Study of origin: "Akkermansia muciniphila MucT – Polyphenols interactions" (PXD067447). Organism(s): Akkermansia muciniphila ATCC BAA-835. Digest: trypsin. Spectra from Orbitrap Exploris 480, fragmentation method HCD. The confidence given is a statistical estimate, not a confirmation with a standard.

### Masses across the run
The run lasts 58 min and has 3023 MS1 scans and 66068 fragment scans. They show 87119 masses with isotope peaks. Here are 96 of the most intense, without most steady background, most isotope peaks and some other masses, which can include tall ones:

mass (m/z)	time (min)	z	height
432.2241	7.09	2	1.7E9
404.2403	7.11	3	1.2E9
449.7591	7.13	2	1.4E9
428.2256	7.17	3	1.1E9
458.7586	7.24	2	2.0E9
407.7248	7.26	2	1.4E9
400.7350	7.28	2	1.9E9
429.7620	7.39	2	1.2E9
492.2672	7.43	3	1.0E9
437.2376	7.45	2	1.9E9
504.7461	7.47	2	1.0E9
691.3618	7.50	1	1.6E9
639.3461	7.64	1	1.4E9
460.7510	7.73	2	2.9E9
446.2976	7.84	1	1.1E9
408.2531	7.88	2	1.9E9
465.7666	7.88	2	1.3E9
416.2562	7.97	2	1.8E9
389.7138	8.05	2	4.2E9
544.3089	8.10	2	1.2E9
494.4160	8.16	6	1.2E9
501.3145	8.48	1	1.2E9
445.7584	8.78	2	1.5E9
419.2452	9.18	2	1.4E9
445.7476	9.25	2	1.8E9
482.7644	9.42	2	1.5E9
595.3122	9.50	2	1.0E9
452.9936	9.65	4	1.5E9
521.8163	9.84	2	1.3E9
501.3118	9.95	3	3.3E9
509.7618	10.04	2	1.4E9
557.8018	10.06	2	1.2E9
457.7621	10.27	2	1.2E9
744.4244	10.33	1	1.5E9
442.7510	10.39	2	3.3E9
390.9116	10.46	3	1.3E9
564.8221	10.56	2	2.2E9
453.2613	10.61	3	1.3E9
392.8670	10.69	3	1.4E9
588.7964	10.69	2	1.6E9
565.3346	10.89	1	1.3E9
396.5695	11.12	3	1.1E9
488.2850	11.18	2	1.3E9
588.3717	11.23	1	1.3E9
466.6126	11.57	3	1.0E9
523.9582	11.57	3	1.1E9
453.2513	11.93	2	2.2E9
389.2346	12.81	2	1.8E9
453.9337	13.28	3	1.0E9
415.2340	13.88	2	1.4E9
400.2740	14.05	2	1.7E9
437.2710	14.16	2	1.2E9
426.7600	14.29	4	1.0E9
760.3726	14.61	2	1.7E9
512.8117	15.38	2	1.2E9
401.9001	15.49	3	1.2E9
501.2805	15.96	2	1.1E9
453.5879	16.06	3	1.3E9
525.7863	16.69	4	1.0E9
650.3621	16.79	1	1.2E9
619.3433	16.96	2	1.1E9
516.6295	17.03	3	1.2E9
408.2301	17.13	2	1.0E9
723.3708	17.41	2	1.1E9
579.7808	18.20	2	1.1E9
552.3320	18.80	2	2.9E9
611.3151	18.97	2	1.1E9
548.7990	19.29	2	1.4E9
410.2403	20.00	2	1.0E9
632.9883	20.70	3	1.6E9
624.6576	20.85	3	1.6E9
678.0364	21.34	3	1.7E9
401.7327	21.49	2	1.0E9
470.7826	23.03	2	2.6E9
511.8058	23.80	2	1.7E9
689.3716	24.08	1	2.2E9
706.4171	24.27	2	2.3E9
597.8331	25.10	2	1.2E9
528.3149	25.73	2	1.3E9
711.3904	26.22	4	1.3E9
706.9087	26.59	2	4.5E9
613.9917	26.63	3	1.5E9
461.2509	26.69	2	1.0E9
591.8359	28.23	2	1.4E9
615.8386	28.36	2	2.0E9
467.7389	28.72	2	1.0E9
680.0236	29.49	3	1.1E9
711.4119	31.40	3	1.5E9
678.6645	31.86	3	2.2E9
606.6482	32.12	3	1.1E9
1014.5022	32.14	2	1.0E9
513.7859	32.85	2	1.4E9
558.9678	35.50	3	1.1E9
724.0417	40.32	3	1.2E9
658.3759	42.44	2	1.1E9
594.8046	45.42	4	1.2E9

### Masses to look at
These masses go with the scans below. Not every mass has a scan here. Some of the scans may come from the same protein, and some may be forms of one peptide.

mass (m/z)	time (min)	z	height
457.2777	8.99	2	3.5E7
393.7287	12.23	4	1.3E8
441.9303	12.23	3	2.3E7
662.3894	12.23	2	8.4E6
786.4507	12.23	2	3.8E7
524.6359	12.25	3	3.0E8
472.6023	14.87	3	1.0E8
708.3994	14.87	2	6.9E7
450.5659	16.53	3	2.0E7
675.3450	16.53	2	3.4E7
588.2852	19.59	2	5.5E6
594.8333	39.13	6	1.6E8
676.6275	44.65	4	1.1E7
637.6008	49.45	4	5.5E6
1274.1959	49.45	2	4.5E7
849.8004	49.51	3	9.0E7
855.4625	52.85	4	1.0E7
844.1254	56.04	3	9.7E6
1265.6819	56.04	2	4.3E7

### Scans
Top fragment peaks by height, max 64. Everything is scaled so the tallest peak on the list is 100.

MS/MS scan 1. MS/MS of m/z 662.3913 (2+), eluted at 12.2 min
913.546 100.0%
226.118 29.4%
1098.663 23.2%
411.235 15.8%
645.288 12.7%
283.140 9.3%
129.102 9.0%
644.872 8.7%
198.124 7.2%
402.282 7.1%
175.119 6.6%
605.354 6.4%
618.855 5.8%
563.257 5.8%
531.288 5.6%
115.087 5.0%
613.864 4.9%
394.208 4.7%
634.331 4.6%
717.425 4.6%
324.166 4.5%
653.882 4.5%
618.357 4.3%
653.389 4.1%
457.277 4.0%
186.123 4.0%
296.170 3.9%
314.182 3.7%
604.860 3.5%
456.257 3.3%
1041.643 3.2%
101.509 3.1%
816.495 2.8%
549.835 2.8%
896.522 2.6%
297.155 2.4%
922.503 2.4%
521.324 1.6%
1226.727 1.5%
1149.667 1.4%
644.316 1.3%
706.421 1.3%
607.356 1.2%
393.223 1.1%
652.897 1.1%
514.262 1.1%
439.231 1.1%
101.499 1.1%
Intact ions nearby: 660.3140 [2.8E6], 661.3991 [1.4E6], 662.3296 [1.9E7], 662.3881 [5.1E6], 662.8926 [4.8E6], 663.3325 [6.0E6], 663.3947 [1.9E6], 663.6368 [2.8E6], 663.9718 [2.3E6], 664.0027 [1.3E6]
First choice: PQGKPVVTDVKR - 0.99
Assigned peaks:
913.546 100.0% y(8)
226.118 29.4% b(2)
1098.663 23.2% y(10)
411.235 15.8% b(4)
645.288 12.7% none
283.140 9.3% b(3)
129.102 9.0% none
644.872 8.7% none
198.124 7.2% a(2)
402.282 7.1% y(3)
175.119 6.6% y(1)
605.354 6.4% y(11)-NH3++
618.855 5.8% none
563.257 5.8% none
531.288 5.6% none
115.087 5.0% none
613.864 4.9% y(11)++
394.208 4.7% b(4)-NH3
634.331 4.6% none
717.425 4.6% y(6)
324.166 4.5% none
653.882 4.5% prec-NH3++
618.357 4.3% y(5)
653.389 4.1% prec-H2O++
457.277 4.0% y(8)++
186.123 4.0% internal-GK
296.170 3.9% none
314.182 3.7% internal-QGK
604.860 3.5% y(11)-H2O++
456.257 3.3% none
1041.643 3.2% y(9)
101.509 3.1% none
816.495 2.8% y(7)
549.835 2.8% y(10)++
896.522 2.6% y(8)-NH3
297.155 2.4% none
922.503 2.4% b(9)
521.324 1.6% y(9)++
1226.727 1.5% y(11)
1149.667 1.4% b(11)
644.316 1.3% none
706.421 1.3% b(7)
607.356 1.2% b(6)
393.223 1.1% b(4)-H2O
652.897 1.1% none
514.262 1.1% none
439.231 1.1% none
101.499 1.1% none

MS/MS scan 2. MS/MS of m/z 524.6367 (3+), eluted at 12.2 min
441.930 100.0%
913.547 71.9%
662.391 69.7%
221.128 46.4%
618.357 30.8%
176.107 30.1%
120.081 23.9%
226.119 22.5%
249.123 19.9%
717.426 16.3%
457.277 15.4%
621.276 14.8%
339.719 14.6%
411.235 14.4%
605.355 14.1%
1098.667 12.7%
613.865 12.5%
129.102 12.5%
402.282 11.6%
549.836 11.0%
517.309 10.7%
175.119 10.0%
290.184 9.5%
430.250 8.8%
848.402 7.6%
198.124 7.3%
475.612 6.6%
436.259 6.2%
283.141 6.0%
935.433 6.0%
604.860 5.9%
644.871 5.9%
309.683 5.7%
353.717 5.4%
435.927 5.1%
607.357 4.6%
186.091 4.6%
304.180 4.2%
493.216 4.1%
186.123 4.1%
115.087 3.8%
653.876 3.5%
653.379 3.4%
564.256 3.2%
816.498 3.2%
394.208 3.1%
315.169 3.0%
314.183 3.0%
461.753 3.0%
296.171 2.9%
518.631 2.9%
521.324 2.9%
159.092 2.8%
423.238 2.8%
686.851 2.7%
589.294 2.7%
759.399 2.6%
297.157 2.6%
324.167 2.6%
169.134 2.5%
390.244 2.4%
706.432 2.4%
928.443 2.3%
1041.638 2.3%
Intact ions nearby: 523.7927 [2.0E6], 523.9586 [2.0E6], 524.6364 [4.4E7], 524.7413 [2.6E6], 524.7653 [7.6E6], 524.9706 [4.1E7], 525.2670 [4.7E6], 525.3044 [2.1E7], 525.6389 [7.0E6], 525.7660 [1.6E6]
Relative to scan 1, this peptide measures about 248.12 Da heavier. The two peak together, so the shorter may have broken off the longer in the ion source. Recurring here: that scan's y(7), y(8), y(8)++, y(9), y(9)++, y(10), y(10)++ and y(11)++.
First choice: FTPQGKPVVTDVKR - 0.99
Assigned peaks:
441.930 100.0% y(12)+++
913.547 71.9% y(8)
662.391 69.7% y(12)++
221.128 46.4% a(2)
618.357 30.8% y(5)
176.107 30.1% none
120.081 23.9% immonium F
226.119 22.5% internal-PQ
249.123 19.9% b(2)
717.426 16.3% y(6)
457.277 15.4% y(8)++
621.276 14.8% none
339.719 14.6% none
411.235 14.4% internal-PQGK
605.355 14.1% y(11)-NH3++
1098.667 12.7% y(10)
613.865 12.5% y(11)++
129.102 12.5% none
402.282 11.6% y(3)
549.836 11.0% y(10)++
517.309 10.7% y(4)
175.119 10.0% y(1)
290.184 9.5% none
430.250 8.8% none
848.402 7.6% none
198.124 7.3% internal-PQ-CO
475.612 6.6% y(13)+++
436.259 6.2% none
283.141 6.0% internal-PQG
935.433 6.0% none
604.860 5.9% y(11)-H2O++
644.871 5.9% none
309.683 5.7% y(5)++
353.717 5.4% none
435.927 5.1% none
607.357 4.6% internal-PQGKPV
186.091 4.6% none
304.180 4.2% none
493.216 4.1% none
186.123 4.1% internal-GK
115.087 3.8% none
653.876 3.5% y(12)-NH3++
653.379 3.4% y(12)-H2O++
564.256 3.2% none
816.498 3.2% y(7)
394.208 3.1% none
315.169 3.0% none
314.183 3.0% internal-QGK
461.753 3.0% none
296.171 2.9% none
518.631 2.9% prec-H2O+++
521.324 2.9% y(9)++
159.092 2.8% none
423.238 2.8% none
686.851 2.7% none
589.294 2.7% none
759.399 2.6% none
297.157 2.6% none
324.167 2.6% none
169.134 2.5% none
390.244 2.4% none
706.432 2.4% none
928.443 2.3% none
1041.638 2.3% y(9)

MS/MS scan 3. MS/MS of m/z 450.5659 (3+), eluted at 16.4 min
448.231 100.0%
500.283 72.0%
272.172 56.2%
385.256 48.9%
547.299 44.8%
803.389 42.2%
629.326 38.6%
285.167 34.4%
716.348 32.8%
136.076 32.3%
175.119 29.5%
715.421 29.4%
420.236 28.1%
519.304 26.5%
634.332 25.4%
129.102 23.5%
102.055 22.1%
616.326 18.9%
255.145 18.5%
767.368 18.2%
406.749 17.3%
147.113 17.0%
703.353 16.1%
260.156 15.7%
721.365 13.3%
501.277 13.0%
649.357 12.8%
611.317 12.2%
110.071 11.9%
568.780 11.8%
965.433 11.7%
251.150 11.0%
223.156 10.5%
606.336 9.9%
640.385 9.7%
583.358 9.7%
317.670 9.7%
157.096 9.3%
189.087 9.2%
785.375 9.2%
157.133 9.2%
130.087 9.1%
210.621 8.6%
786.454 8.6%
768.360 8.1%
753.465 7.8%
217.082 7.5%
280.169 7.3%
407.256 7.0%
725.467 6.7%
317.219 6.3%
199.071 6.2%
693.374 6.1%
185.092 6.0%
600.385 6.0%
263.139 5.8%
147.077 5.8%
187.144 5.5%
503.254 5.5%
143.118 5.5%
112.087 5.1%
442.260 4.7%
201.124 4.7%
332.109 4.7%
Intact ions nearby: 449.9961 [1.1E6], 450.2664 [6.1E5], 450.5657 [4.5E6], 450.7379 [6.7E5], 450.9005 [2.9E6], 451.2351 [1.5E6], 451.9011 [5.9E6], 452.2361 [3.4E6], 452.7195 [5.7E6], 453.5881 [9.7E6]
First choice: RQYVSSEDIPR - 0.99
Assigned peaks:
448.231 100.0% b(3)
500.283 72.0% y(4)
272.172 56.2% y(2)
385.256 48.9% y(3)
547.299 44.8% b(4)
803.389 42.2% y(7)
629.326 38.6% y(5)
285.167 34.4% b(2)
716.348 32.8% none
136.076 32.3% immonium Y
175.119 29.5% y(1)
715.421 29.4% none
420.236 28.1% a(3)
519.304 26.5% a(4)
634.332 25.4% b(5)
129.102 23.5% none
102.055 22.1% immonium E
616.326 18.9% b(5)-H2O
255.145 18.5% y(2)-NH3
767.368 18.2% none
406.749 17.3% none
147.113 17.0% none
703.353 16.1% b(6)-H2O
260.156 15.7% none
721.365 13.3% b(6)
501.277 13.0% none
649.357 12.8% none
611.317 12.2% y(5)-H2O
110.071 11.9% none
568.780 11.8% none
965.433 11.7% b(8)
251.150 11.0% none
223.156 10.5% none
606.336 9.9% a(5)
640.385 9.7% none
583.358 9.7% none
317.670 9.7% b(5)++
157.096 9.3% none
189.087 9.2% internal-SE-CO
785.375 9.2% y(7)-H2O
157.133 9.2% none
130.087 9.1% none
210.621 8.6% none
786.454 8.6% none
768.360 8.1% none
753.465 7.8% none
217.082 7.5% internal-SE
280.169 7.3% none
407.256 7.0% none
725.467 6.7% none
317.219 6.3% none
199.071 6.2% internal-SE-H2O
693.374 6.1% none
185.092 6.0% none
600.385 6.0% none
263.139 5.8% internal-YV
147.077 5.8% none
187.144 5.5% none
503.254 5.5% none
143.118 5.5% none
112.087 5.1% immonium R-NH3
442.260 4.7% none
201.124 4.7% none
332.109 4.7% internal-SED

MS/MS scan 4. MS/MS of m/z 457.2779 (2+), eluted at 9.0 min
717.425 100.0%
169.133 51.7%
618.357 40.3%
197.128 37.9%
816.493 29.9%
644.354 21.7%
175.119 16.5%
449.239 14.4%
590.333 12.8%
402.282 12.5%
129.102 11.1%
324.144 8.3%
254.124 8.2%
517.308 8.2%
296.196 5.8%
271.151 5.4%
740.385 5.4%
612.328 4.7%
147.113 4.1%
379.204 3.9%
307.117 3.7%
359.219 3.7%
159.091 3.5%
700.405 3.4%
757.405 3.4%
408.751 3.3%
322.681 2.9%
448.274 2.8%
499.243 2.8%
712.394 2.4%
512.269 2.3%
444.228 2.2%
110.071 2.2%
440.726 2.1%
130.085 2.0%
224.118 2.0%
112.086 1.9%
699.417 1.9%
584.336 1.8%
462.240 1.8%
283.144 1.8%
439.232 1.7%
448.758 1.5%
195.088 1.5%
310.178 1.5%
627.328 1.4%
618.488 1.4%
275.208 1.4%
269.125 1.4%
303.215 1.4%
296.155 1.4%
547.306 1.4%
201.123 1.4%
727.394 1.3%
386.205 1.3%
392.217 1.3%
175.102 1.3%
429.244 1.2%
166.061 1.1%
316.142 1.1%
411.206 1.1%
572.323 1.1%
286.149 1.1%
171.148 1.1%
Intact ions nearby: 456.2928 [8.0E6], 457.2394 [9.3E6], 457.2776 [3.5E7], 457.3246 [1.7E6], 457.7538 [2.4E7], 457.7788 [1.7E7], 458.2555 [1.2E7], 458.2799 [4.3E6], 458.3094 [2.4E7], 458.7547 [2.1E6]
Against scan 1, the neutral mass is about 410.23 Da lighter. Shared peaks include that scan's y(1), y(3), y(5), y(6) and y(7). Shifted by that mass, divided by the ion's charge: that scan's b(6) to 197.128 (b(2) here), b(7) to 296.196 (b(3) here), b(9) to 512.269 (b(5) here), y(11)++ to 408.751 (y(7)++ here).
First choice: PVVTDVKR - 0.99
Assigned peaks:
717.425 100.0% y(6)
169.133 51.7% a(2)
618.357 40.3% y(5)
197.128 37.9% b(2)
816.493 29.9% y(7)
644.354 21.7% none
175.119 16.5% y(1)
449.239 14.4% none
590.333 12.8% none
402.282 12.5% y(3)
129.102 11.1% none
324.144 8.3% none
254.124 8.2% none
517.308 8.2% y(4)
296.196 5.8% b(3)
271.151 5.4% none
740.385 5.4% none
612.328 4.7% none
147.113 4.1% none
379.204 3.9% none
307.117 3.7% none
359.219 3.7% y(6)++
159.091 3.5% none
700.405 3.4% y(6)-NH3
757.405 3.4% none
408.751 3.3% y(7)++
322.681 2.9% none
448.274 2.8% prec-H2O++
499.243 2.8% none
712.394 2.4% none
512.269 2.3% b(5)
444.228 2.2% none
110.071 2.2% none
440.726 2.1% none
130.085 2.0% none
224.118 2.0% none
112.086 1.9% immonium R-NH3
699.417 1.9% y(6)-H2O
584.336 1.8% none
462.240 1.8% none
283.144 1.8% none
439.232 1.7% none
448.758 1.5% prec-NH3++
195.088 1.5% none
310.178 1.5% none
627.328 1.4% none
618.488 1.4% none
275.208 1.4% none
269.125 1.4% none
303.215 1.4% y(2)
296.155 1.4% none
547.306 1.4% none
201.123 1.4% internal-VT
727.394 1.3% none
386.205 1.3% none
392.217 1.3% none
175.102 1.3% none
429.244 1.2% none
166.061 1.1% none
316.142 1.1% none
411.206 1.1% none
572.323 1.1% none
286.149 1.1% none
171.148 1.1% none

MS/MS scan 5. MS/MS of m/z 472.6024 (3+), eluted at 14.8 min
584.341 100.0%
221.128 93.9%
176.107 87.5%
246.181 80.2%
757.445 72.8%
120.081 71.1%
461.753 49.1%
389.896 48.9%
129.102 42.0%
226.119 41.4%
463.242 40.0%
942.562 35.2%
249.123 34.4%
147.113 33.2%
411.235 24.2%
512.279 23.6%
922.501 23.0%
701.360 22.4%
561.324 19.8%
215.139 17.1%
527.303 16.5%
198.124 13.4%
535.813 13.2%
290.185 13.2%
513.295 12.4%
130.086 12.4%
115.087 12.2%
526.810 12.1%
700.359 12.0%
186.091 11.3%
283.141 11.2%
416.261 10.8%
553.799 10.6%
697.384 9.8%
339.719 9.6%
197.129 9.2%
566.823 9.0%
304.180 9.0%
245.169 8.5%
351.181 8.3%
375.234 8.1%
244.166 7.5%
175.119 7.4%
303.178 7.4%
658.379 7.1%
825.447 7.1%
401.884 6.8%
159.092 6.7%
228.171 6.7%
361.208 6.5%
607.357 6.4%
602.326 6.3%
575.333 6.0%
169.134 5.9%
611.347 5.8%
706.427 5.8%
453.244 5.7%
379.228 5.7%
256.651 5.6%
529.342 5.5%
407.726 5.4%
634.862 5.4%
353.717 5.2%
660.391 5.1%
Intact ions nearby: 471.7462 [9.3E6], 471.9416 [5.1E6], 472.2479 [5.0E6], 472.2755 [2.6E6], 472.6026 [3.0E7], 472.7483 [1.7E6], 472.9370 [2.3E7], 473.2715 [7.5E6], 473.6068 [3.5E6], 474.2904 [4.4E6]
Relative to scan 2, this peptide measures about 156.10 Da lighter. Shared peaks include that scan's b(2). Moved by the same mass: that scan's y(3) to 246.181 (y(2) here), y(4) to 361.208 (y(3) here), y(6) to 561.324 (y(5) here), y(7) to 660.391 (y(6) here), y(8) to 757.445 (y(7) here).
First choice: FTPQGKPVVTDVK - 0.99
Assigned peaks:
584.341 100.0% y(11)++
221.128 93.9% a(2)
176.107 87.5% none
246.181 80.2% y(2)
757.445 72.8% y(7)
120.081 71.1% immonium F
461.753 49.1% none
389.896 48.9% y(11)+++
129.102 42.0% y(1)-H2O
226.119 41.4% internal-PQ
463.242 40.0% none
942.562 35.2% y(9)
249.123 34.4% b(2)
147.113 33.2% y(1)
411.235 24.2% internal-PQGK
512.279 23.6% none
922.501 23.0% none
701.360 22.4% none
561.324 19.8% y(5)
215.139 17.1% none
527.303 16.5% y(10)-NH3++
198.124 13.4% internal-PQ-CO
535.813 13.2% y(10)++
290.185 13.2% none
513.295 12.4% none
130.086 12.4% y(1)-NH3
115.087 12.2% none
526.810 12.1% y(10)-H2O++
700.359 12.0% none
186.091 11.3% none
283.141 11.2% internal-PQG
416.261 10.8% none
553.799 10.6% none
697.384 9.8% none
339.719 9.6% none
197.129 9.2% internal-PV
566.823 9.0% none
304.180 9.0% none
245.169 8.5% none
351.181 8.3% none
375.234 8.1% none
244.166 7.5% none
175.119 7.4% none
303.178 7.4% none
658.379 7.1% none
825.447 7.1% none
401.884 6.8% none
159.092 6.7% none
228.171 6.7% y(2)-H2O
361.208 6.5% y(3)
607.357 6.4% internal-PQGKPV
602.326 6.3% none
575.333 6.0% y(11)-H2O++
169.134 5.9% internal-PV-CO
611.347 5.8% none
706.427 5.8% none
453.244 5.7% none
379.228 5.7% y(7)++
256.651 5.6% none
529.342 5.5% none
407.726 5.4% none
634.862 5.4% y(12)++
353.717 5.2% none
660.391 5.1% y(6)

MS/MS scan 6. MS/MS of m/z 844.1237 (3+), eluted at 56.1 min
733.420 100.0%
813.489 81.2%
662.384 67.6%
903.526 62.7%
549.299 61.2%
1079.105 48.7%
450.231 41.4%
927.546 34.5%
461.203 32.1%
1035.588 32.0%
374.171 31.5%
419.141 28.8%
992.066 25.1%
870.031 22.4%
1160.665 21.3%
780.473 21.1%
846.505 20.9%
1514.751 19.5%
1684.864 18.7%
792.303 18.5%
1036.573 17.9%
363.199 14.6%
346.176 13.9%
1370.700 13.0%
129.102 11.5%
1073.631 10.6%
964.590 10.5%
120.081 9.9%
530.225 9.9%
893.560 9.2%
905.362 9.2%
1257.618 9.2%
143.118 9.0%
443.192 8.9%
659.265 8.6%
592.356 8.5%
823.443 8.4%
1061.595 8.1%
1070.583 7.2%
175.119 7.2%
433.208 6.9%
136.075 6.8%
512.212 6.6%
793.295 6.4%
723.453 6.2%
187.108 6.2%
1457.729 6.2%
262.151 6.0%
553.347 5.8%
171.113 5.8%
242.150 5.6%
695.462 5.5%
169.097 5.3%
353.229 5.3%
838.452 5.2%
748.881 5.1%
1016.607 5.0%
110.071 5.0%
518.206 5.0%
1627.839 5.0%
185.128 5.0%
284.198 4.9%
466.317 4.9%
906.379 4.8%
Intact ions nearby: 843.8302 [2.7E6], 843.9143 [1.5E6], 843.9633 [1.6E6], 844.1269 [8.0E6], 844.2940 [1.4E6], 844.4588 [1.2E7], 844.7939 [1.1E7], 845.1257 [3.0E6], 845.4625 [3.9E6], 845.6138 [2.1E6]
First choice: [-17.0265]-QYVSSEDIPRVLSGLGIAIVSTSR - 0.99
Assigned peaks:
733.420 100.0% y(7)
813.489 81.2% y(16)++
662.384 67.6% y(6)
903.526 62.7% y(9)
549.299 61.2% y(5)
1079.105 48.7% y(21)++
450.231 41.4% y(4)
927.546 34.5% y(18)++
461.203 32.1% b(4)
1035.588 32.0% y(20)++
374.171 31.5% b(3)
419.141 28.8% internal-SSED
992.066 25.1% y(19)++
870.031 22.4% y(17)++
1160.665 21.3% y(12)
780.473 21.1% none
846.505 20.9% y(8)
1514.751 19.5% b(14)
1684.864 18.7% b(16)
792.303 18.5% b(7)
1036.573 17.9% none
363.199 14.6% y(3)
346.176 13.9% a(3)
1370.700 13.0% b(12)
129.102 11.5% none
1073.631 10.6% y(11)
964.590 10.5% none
120.081 9.9% none
530.225 9.9% b(5)-H2O
893.560 9.2% none
905.362 9.2% none
1257.618 9.2% b(11)
143.118 9.0% internal-GL-CO
443.192 8.9% b(4)-H2O
659.265 8.6% b(6)-H2O
592.356 8.5% none
823.443 8.4% none
1061.595 8.1% none
1070.583 7.2% y(21)-NH3++
175.119 7.2% y(1)
433.208 6.9% y(4)-NH3
136.075 6.8% immonium Y
512.212 6.6% none
793.295 6.4% none
723.453 6.2% none
187.108 6.2% internal-VS
1457.729 6.2% b(13)
262.151 6.0% y(2)
553.347 5.8% internal-PRVLS
171.113 5.8% internal-GL
242.150 5.6% internal-GIA
695.462 5.5% none
169.097 5.3% internal-VS-H2O
353.229 5.3% internal-PRV
838.452 5.2% prec-NH3+++
748.881 5.1% b(14)-H2O++
1016.607 5.0% y(10)
110.071 5.0% none
518.206 5.0% none
1627.839 5.0% b(15)
185.128 5.0% internal-IA
284.198 4.9% internal-LGI
466.317 4.9% internal-IPRV
906.379 4.8% none

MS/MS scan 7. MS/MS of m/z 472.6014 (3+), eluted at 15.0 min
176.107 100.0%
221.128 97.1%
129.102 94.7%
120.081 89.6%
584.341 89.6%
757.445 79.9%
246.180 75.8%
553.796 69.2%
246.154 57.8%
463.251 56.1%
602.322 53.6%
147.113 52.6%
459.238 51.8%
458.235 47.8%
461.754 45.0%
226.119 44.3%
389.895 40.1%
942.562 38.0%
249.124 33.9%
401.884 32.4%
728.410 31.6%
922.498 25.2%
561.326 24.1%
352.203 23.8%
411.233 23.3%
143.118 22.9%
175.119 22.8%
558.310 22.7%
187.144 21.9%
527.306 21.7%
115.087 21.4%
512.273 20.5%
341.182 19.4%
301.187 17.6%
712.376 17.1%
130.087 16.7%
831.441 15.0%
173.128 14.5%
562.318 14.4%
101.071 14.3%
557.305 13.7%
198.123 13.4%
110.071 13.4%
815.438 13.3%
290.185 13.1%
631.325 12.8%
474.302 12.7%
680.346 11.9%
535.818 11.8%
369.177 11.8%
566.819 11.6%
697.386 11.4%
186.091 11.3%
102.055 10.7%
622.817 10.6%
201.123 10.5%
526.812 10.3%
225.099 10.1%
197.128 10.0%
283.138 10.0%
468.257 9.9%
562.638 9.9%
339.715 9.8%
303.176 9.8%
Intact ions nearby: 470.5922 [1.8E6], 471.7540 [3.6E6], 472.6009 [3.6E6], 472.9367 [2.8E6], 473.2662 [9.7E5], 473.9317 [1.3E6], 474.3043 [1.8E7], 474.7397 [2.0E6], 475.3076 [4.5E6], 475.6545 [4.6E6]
The same precursor as scan 5 and at about the same time. The peaks in common include that scan's y(1), y(2), y(5), y(7), y(9), y(10)++, y(11)++ and y(11)+++.
First choice: FTPQGKPVVTDVK - 0.99
Assigned peaks:
176.107 100.0% none
221.128 97.1% a(2)
129.102 94.7% y(1)-H2O
120.081 89.6% immonium F
584.341 89.6% y(11)++
757.445 79.9% y(7)
246.180 75.8% y(2)
553.796 69.2% none
246.154 57.8% none
463.251 56.1% none
602.322 53.6% none
147.113 52.6% y(1)
459.238 51.8% none
458.235 47.8% none
461.754 45.0% none
226.119 44.3% none
389.895 40.1% y(11)+++
942.562 38.0% y(9)
249.124 33.9% b(2)
401.884 32.4% none
728.410 31.6% none
922.498 25.2% none
561.326 24.1% y(5)
352.203 23.8% none
411.233 23.3% internal-PQGK
143.118 22.9% none
175.119 22.8% none
558.310 22.7% none
187.144 21.9% none
527.306 21.7% y(10)-NH3++
115.087 21.4% none
512.273 20.5% internal-PVVTD
341.182 19.4% none
301.187 17.6% none
712.376 17.1% none
130.087 16.7% y(1)-NH3
831.441 15.0% none
173.128 14.5% none
562.318 14.4% none
101.071 14.3% immonium Q
557.305 13.7% none
198.123 13.4% none
110.071 13.4% none
815.438 13.3% none
290.185 13.1% none
631.325 12.8% none
474.302 12.7% none
680.346 11.9% none
535.818 11.8% y(10)++
369.177 11.8% none
566.819 11.6% none
697.386 11.4% none
186.091 11.3% none
102.055 10.7% none
622.817 10.6% none
201.123 10.5% none
526.812 10.3% y(10)-H2O++
225.099 10.1% none
197.128 10.0% none
283.138 10.0% internal-PQG
468.257 9.9% none
562.638 9.9% none
339.715 9.8% none
303.176 9.8% none

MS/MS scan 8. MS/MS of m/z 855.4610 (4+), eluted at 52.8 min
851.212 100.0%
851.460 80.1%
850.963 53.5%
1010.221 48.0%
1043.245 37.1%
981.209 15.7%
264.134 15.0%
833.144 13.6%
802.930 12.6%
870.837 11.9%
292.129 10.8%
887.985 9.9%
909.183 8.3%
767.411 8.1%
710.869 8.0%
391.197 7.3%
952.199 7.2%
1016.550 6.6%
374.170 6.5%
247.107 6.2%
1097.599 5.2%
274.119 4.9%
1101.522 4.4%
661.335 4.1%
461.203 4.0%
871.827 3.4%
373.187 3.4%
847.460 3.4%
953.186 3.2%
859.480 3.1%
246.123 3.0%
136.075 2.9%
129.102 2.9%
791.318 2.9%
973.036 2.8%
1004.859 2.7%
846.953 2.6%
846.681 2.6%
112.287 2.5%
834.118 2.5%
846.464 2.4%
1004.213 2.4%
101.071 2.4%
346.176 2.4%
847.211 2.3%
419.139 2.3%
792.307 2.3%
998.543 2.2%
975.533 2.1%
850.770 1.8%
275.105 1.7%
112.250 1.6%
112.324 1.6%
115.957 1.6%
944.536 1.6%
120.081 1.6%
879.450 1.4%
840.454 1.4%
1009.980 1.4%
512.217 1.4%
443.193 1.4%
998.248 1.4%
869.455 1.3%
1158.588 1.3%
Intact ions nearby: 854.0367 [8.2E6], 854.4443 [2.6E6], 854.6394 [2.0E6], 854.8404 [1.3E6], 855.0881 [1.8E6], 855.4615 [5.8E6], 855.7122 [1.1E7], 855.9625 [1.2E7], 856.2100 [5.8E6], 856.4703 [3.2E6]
First choice: QYVSSEDIPRVLSGLGIAIVSTSRGVMTGAQAR - 0.99
Assigned peaks:
851.212 100.0% prec-NH3++++
851.460 80.1% b(16)++
850.963 53.5% prec-H2O++++
1010.221 48.0% y(30)+++
1043.245 37.1% y(31)+++
981.209 15.7% y(29)+++
264.134 15.0% a(2)
833.144 13.6% y(25)+++
802.930 12.6% y(16)++
870.837 11.9% y(26)+++
292.129 10.8% b(2)
887.985 9.9% y(18)++
909.183 8.3% y(27)+++
767.411 8.1% y(15)++
710.869 8.0% y(14)++
391.197 7.3% b(3)
952.199 7.2% y(28)+++
1016.550 6.6% y(21)++
374.170 6.5% b(3)-NH3
247.107 6.2% none
1097.599 5.2% y(32)+++
274.119 4.9% b(2)-H2O
1101.522 4.4% none
661.335 4.1% y(13)++
461.203 4.0% b(4)-NH3
871.827 3.4% none
373.187 3.4% b(3)-H2O
847.460 3.4% none
953.186 3.2% none
859.480 3.1% y(17)++
246.123 3.0% none
136.075 2.9% immonium Y
129.102 2.9% none
791.318 2.9% b(7)-H2O
973.036 2.8% y(20)++
1004.859 2.7% none
846.953 2.6% none
846.681 2.6% none
112.287 2.5% none
834.118 2.5% none
846.464 2.4% none
1004.213 2.4% none
101.071 2.4% a(1)
346.176 2.4% none
847.211 2.3% none
419.139 2.3% none
792.307 2.3% b(7)-NH3
998.543 2.2% none
975.533 2.1% none
850.770 1.8% none
275.105 1.7% b(2)-NH3
112.250 1.6% none
112.324 1.6% none
115.957 1.6% none
944.536 1.6% y(19)++
120.081 1.6% none
879.450 1.4% none
840.454 1.4% none
1009.980 1.4% none
512.217 1.4% none
443.193 1.4% none
998.248 1.4% none
869.455 1.3% none
1158.588 1.3% none

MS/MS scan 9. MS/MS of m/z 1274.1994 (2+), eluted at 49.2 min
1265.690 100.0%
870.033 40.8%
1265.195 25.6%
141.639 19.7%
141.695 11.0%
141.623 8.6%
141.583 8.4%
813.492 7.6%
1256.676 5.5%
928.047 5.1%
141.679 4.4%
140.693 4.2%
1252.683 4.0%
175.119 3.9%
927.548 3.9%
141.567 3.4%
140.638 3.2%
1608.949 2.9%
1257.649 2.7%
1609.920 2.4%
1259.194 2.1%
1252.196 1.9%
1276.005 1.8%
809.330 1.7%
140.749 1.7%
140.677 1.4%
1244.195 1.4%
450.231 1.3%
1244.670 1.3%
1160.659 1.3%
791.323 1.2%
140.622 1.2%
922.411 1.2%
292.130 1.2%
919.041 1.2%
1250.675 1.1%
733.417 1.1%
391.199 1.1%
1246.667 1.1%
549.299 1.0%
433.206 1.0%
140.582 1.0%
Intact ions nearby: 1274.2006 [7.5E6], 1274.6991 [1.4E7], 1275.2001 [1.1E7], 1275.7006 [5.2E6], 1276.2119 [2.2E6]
Against scan 6, the neutral mass is about 17.03 Da heavier. Shared peaks include that scan's y(1), y(4), y(5), y(7), y(12), y(16)++, y(17)++ and y(18)++. Shifted by that mass: that scan's b(3) to 391.199, b(7) to 809.330.
First choice: QYVSSEDIPRVLSGLGIAIVSTSR - 0.90
Assigned peaks:
1265.690 100.0% prec-NH3++
870.033 40.8% y(17)++
1265.195 25.6% prec-H2O++
141.639 19.7% none
141.695 11.0% none
141.623 8.6% none
141.583 8.4% none
813.492 7.6% y(16)++
1256.676 5.5% none
928.047 5.1% y(18)++ 13C
141.679 4.4% none
140.693 4.2% none
1252.683 4.0% none
175.119 3.9% y(1)
927.548 3.9% y(18)++
141.567 3.4% none
140.638 3.2% none
1608.949 2.9% y(16)-NH3
1257.649 2.7% none
1609.920 2.4% none
1259.194 2.1% none
1252.196 1.9% none
1276.005 1.8% none
809.330 1.7% b(7)
140.749 1.7% none
140.677 1.4% none
1244.195 1.4% none
450.231 1.3% y(4)
1244.670 1.3% none
1160.659 1.3% y(12)
791.323 1.2% b(7)-H2O
140.622 1.2% none
922.411 1.2% b(8)
292.130 1.2% b(2)
919.041 1.2% y(18)-NH3++
1250.675 1.1% none
733.417 1.1% y(7)
391.199 1.1% b(3)
1246.667 1.1% none
549.299 1.0% y(5)
433.206 1.0% y(4)-NH3
140.582 1.0% none

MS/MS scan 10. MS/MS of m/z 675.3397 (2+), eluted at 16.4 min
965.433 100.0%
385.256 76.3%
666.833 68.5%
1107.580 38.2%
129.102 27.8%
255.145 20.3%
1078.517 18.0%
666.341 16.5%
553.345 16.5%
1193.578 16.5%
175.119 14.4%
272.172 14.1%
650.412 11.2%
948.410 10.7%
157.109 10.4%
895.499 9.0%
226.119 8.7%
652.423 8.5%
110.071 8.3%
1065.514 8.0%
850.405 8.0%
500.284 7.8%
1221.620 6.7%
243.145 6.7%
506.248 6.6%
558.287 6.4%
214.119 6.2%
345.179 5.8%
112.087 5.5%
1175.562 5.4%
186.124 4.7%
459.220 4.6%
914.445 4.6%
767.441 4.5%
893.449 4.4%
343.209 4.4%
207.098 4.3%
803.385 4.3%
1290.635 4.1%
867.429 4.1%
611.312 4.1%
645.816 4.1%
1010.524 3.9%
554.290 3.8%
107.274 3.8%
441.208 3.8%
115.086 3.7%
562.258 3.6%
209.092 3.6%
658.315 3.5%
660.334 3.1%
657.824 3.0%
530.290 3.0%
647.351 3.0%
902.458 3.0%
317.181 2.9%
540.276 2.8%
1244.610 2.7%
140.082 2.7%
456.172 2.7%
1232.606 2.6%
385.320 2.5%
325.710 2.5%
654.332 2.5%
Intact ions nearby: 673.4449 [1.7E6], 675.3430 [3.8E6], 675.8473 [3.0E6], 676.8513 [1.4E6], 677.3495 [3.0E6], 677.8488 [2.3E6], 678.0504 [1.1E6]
The same neutral mass as scan 3, in a different charge state and at about the same time. Recurring here: that scan's b(8), y(1), y(2), y(3), y(4) and y(7).
First choice: RQYVSSEDIPR - 0.90
Assigned peaks:
965.433 100.0% b(8)
385.256 76.3% y(3)
666.833 68.5% prec-NH3++
1107.580 38.2% none
129.102 27.8% none
255.145 20.3% y(2)-NH3
1078.517 18.0% b(9)
666.341 16.5% prec-H2O++
553.345 16.5% none
1193.578 16.5% y(10)
175.119 14.4% y(1)
272.172 14.1% y(2)
650.412 11.2% none
948.410 10.7% b(8)-NH3
157.109 10.4% y(1)-H2O
895.499 9.0% none
226.119 8.7% none
652.423 8.5% none
110.071 8.3% none
1065.514 8.0% y(9)
850.405 8.0% b(7)
500.284 7.8% y(4)
1221.620 6.7% none
243.145 6.7% none
506.248 6.6% none
558.287 6.4% none
214.119 6.2% none
345.179 5.8% none
112.087 5.5% immonium R-NH3
1175.562 5.4% b(10)
186.124 4.7% none
459.220 4.6% none
914.445 4.6% none
767.441 4.5% none
893.449 4.4% none
343.209 4.4% none
207.098 4.3% none
803.385 4.3% y(7)
1290.635 4.1% none
867.429 4.1% none
611.312 4.1% y(5)-H2O
645.816 4.1% none
1010.524 3.9% none
554.290 3.8% none
107.274 3.8% none
441.208 3.8% none
115.086 3.7% none
562.258 3.6% none
209.092 3.6% none
658.315 3.5% none
660.334 3.1% none
657.824 3.0% none
530.290 3.0% none
647.351 3.0% none
902.458 3.0% y(8)
317.181 2.9% none
540.276 2.8% none
1244.610 2.7% none
140.082 2.7% none
456.172 2.7% none
1232.606 2.6% none
385.320 2.5% none
325.710 2.5% none
654.332 2.5% none

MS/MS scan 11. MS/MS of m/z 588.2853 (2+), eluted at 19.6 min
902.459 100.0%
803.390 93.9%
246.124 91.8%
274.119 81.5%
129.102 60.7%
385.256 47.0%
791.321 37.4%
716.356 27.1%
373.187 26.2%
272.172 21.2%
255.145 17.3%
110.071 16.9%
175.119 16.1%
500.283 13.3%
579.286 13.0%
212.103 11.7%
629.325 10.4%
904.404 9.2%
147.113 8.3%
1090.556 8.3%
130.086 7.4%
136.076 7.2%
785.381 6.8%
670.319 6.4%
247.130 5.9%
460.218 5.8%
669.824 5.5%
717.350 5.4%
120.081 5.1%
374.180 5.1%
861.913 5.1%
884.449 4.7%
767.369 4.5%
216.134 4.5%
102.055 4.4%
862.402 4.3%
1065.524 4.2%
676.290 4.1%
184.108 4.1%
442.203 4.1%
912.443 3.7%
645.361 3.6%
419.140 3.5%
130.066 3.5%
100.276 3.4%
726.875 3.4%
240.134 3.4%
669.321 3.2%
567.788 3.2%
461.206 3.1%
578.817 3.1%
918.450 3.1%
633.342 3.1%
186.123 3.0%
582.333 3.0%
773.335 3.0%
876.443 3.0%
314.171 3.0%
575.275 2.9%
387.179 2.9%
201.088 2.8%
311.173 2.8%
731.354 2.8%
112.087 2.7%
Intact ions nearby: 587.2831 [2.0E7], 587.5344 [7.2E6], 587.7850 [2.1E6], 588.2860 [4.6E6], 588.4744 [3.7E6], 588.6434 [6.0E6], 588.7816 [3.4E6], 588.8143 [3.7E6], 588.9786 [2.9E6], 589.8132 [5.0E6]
First choice: unassigned

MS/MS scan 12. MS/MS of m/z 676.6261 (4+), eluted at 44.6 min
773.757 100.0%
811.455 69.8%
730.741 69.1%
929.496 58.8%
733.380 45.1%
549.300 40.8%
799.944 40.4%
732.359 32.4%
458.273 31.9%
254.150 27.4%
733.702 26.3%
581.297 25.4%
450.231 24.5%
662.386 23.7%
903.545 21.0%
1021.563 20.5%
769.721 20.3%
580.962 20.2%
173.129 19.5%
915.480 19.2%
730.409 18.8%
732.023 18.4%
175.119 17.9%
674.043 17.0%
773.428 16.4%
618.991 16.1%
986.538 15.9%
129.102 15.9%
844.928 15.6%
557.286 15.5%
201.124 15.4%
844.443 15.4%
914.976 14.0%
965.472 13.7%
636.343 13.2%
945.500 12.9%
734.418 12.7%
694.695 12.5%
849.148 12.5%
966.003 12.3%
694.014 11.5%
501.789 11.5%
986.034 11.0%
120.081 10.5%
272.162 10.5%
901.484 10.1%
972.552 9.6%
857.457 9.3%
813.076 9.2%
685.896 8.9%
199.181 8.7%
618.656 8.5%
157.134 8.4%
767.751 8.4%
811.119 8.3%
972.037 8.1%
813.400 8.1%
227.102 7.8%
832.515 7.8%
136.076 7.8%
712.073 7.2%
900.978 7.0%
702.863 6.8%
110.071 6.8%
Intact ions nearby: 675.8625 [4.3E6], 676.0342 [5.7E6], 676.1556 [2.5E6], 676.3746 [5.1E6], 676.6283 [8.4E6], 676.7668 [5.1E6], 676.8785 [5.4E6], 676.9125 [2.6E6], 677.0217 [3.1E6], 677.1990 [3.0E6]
Against scan 9, this peptide measures about 156.09 Da heavier. Recurring here: that scan's y(1), y(4) and y(5).
First choice: RQYVSSEDIPRVLSGLGIAIVSTSR - 0.90
Assigned peaks:
773.757 100.0% none
811.455 69.8% none
730.741 69.1% none
929.496 58.8% b(17)++
733.380 45.1% none
549.300 40.8% y(5)
799.944 40.4% none
732.359 32.4% none
458.273 31.9% none
254.150 27.4% none
733.702 26.3% none
581.297 25.4% none
450.231 24.5% y(4)
662.386 23.7% y(6)
903.545 21.0% none
1021.563 20.5% b(19)++
769.721 20.3% none
580.962 20.2% none
173.129 19.5% none
915.480 19.2% none
730.409 18.8% none
732.023 18.4% none
175.119 17.9% y(1)
674.043 17.0% none
773.428 16.4% none
618.991 16.1% none
986.538 15.9% b(18)++ 13C
129.102 15.9% none
844.928 15.6% none
557.286 15.5% none
201.124 15.4% none
844.443 15.4% b(15)++
914.976 14.0% none
965.472 13.7% none
636.343 13.2% none
945.500 12.9% none
734.418 12.7% none
694.695 12.5% none
849.148 12.5% none
966.003 12.3% none
694.014 11.5% none
501.789 11.5% none
986.034 11.0% b(18)++
120.081 10.5% none
272.162 10.5% none
901.484 10.1% b(16)++ 13C
972.552 9.6% none
857.457 9.3% none
813.076 9.2% none
685.896 8.9% none
199.181 8.7% none
618.656 8.5% none
157.134 8.4% none
767.751 8.4% none
811.119 8.3% none
972.037 8.1% none
813.400 8.1% none
227.102 7.8% none
832.515 7.8% none
136.076 7.8% immonium Y
712.073 7.2% none
900.978 7.0% b(16)++
702.863 6.8% none
110.071 6.8% none

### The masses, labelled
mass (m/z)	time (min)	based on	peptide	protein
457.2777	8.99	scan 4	PVVTDVKR	rpsH
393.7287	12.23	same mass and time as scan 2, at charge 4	FTPQGKPVVTDVKR	rpsH
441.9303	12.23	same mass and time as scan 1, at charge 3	PQGKPVVTDVKR	rpsH
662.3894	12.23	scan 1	PQGKPVVTDVKR	rpsH
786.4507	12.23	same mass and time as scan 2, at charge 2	FTPQGKPVVTDVKR	rpsH
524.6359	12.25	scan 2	FTPQGKPVVTDVKR	rpsH
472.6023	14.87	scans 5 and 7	FTPQGKPVVTDVK	rpsH
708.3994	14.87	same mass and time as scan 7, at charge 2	FTPQGKPVVTDVK	rpsH
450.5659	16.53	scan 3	RQYVSSEDIPR	rpsH
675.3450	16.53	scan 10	RQYVSSEDIPR	rpsH
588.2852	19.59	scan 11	no label	-
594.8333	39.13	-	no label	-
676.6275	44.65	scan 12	RQYVSSEDIPRVLSGLGIAIVSTSR	rpsH
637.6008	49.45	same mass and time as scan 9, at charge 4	QYVSSEDIPRVLSGLGIAIVSTSR	rpsH
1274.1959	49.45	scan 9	QYVSSEDIPRVLSGLGIAIVSTSR	rpsH
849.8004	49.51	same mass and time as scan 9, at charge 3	QYVSSEDIPRVLSGLGIAIVSTSR	rpsH
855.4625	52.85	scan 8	QYVSSEDIPRVLSGLGIAIVSTSRGVMTGAQAR	rpsH
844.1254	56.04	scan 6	[-17.0265]-QYVSSEDIPRVLSGLGIAIVSTSR	rpsH
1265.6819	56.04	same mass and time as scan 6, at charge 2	[-17.0265]-QYVSSEDIPRVLSGLGIAIVSTSR	rpsH

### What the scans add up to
- Scans 1, 2, 3, 4, 5, 6, 7, 8, 9, 10 and 12: 8 peptides of Small ribosomal subunit protein uS8 (rpsH, B2UQM4). These scans cover residues 67-80 and 87-120 of its 133 residues.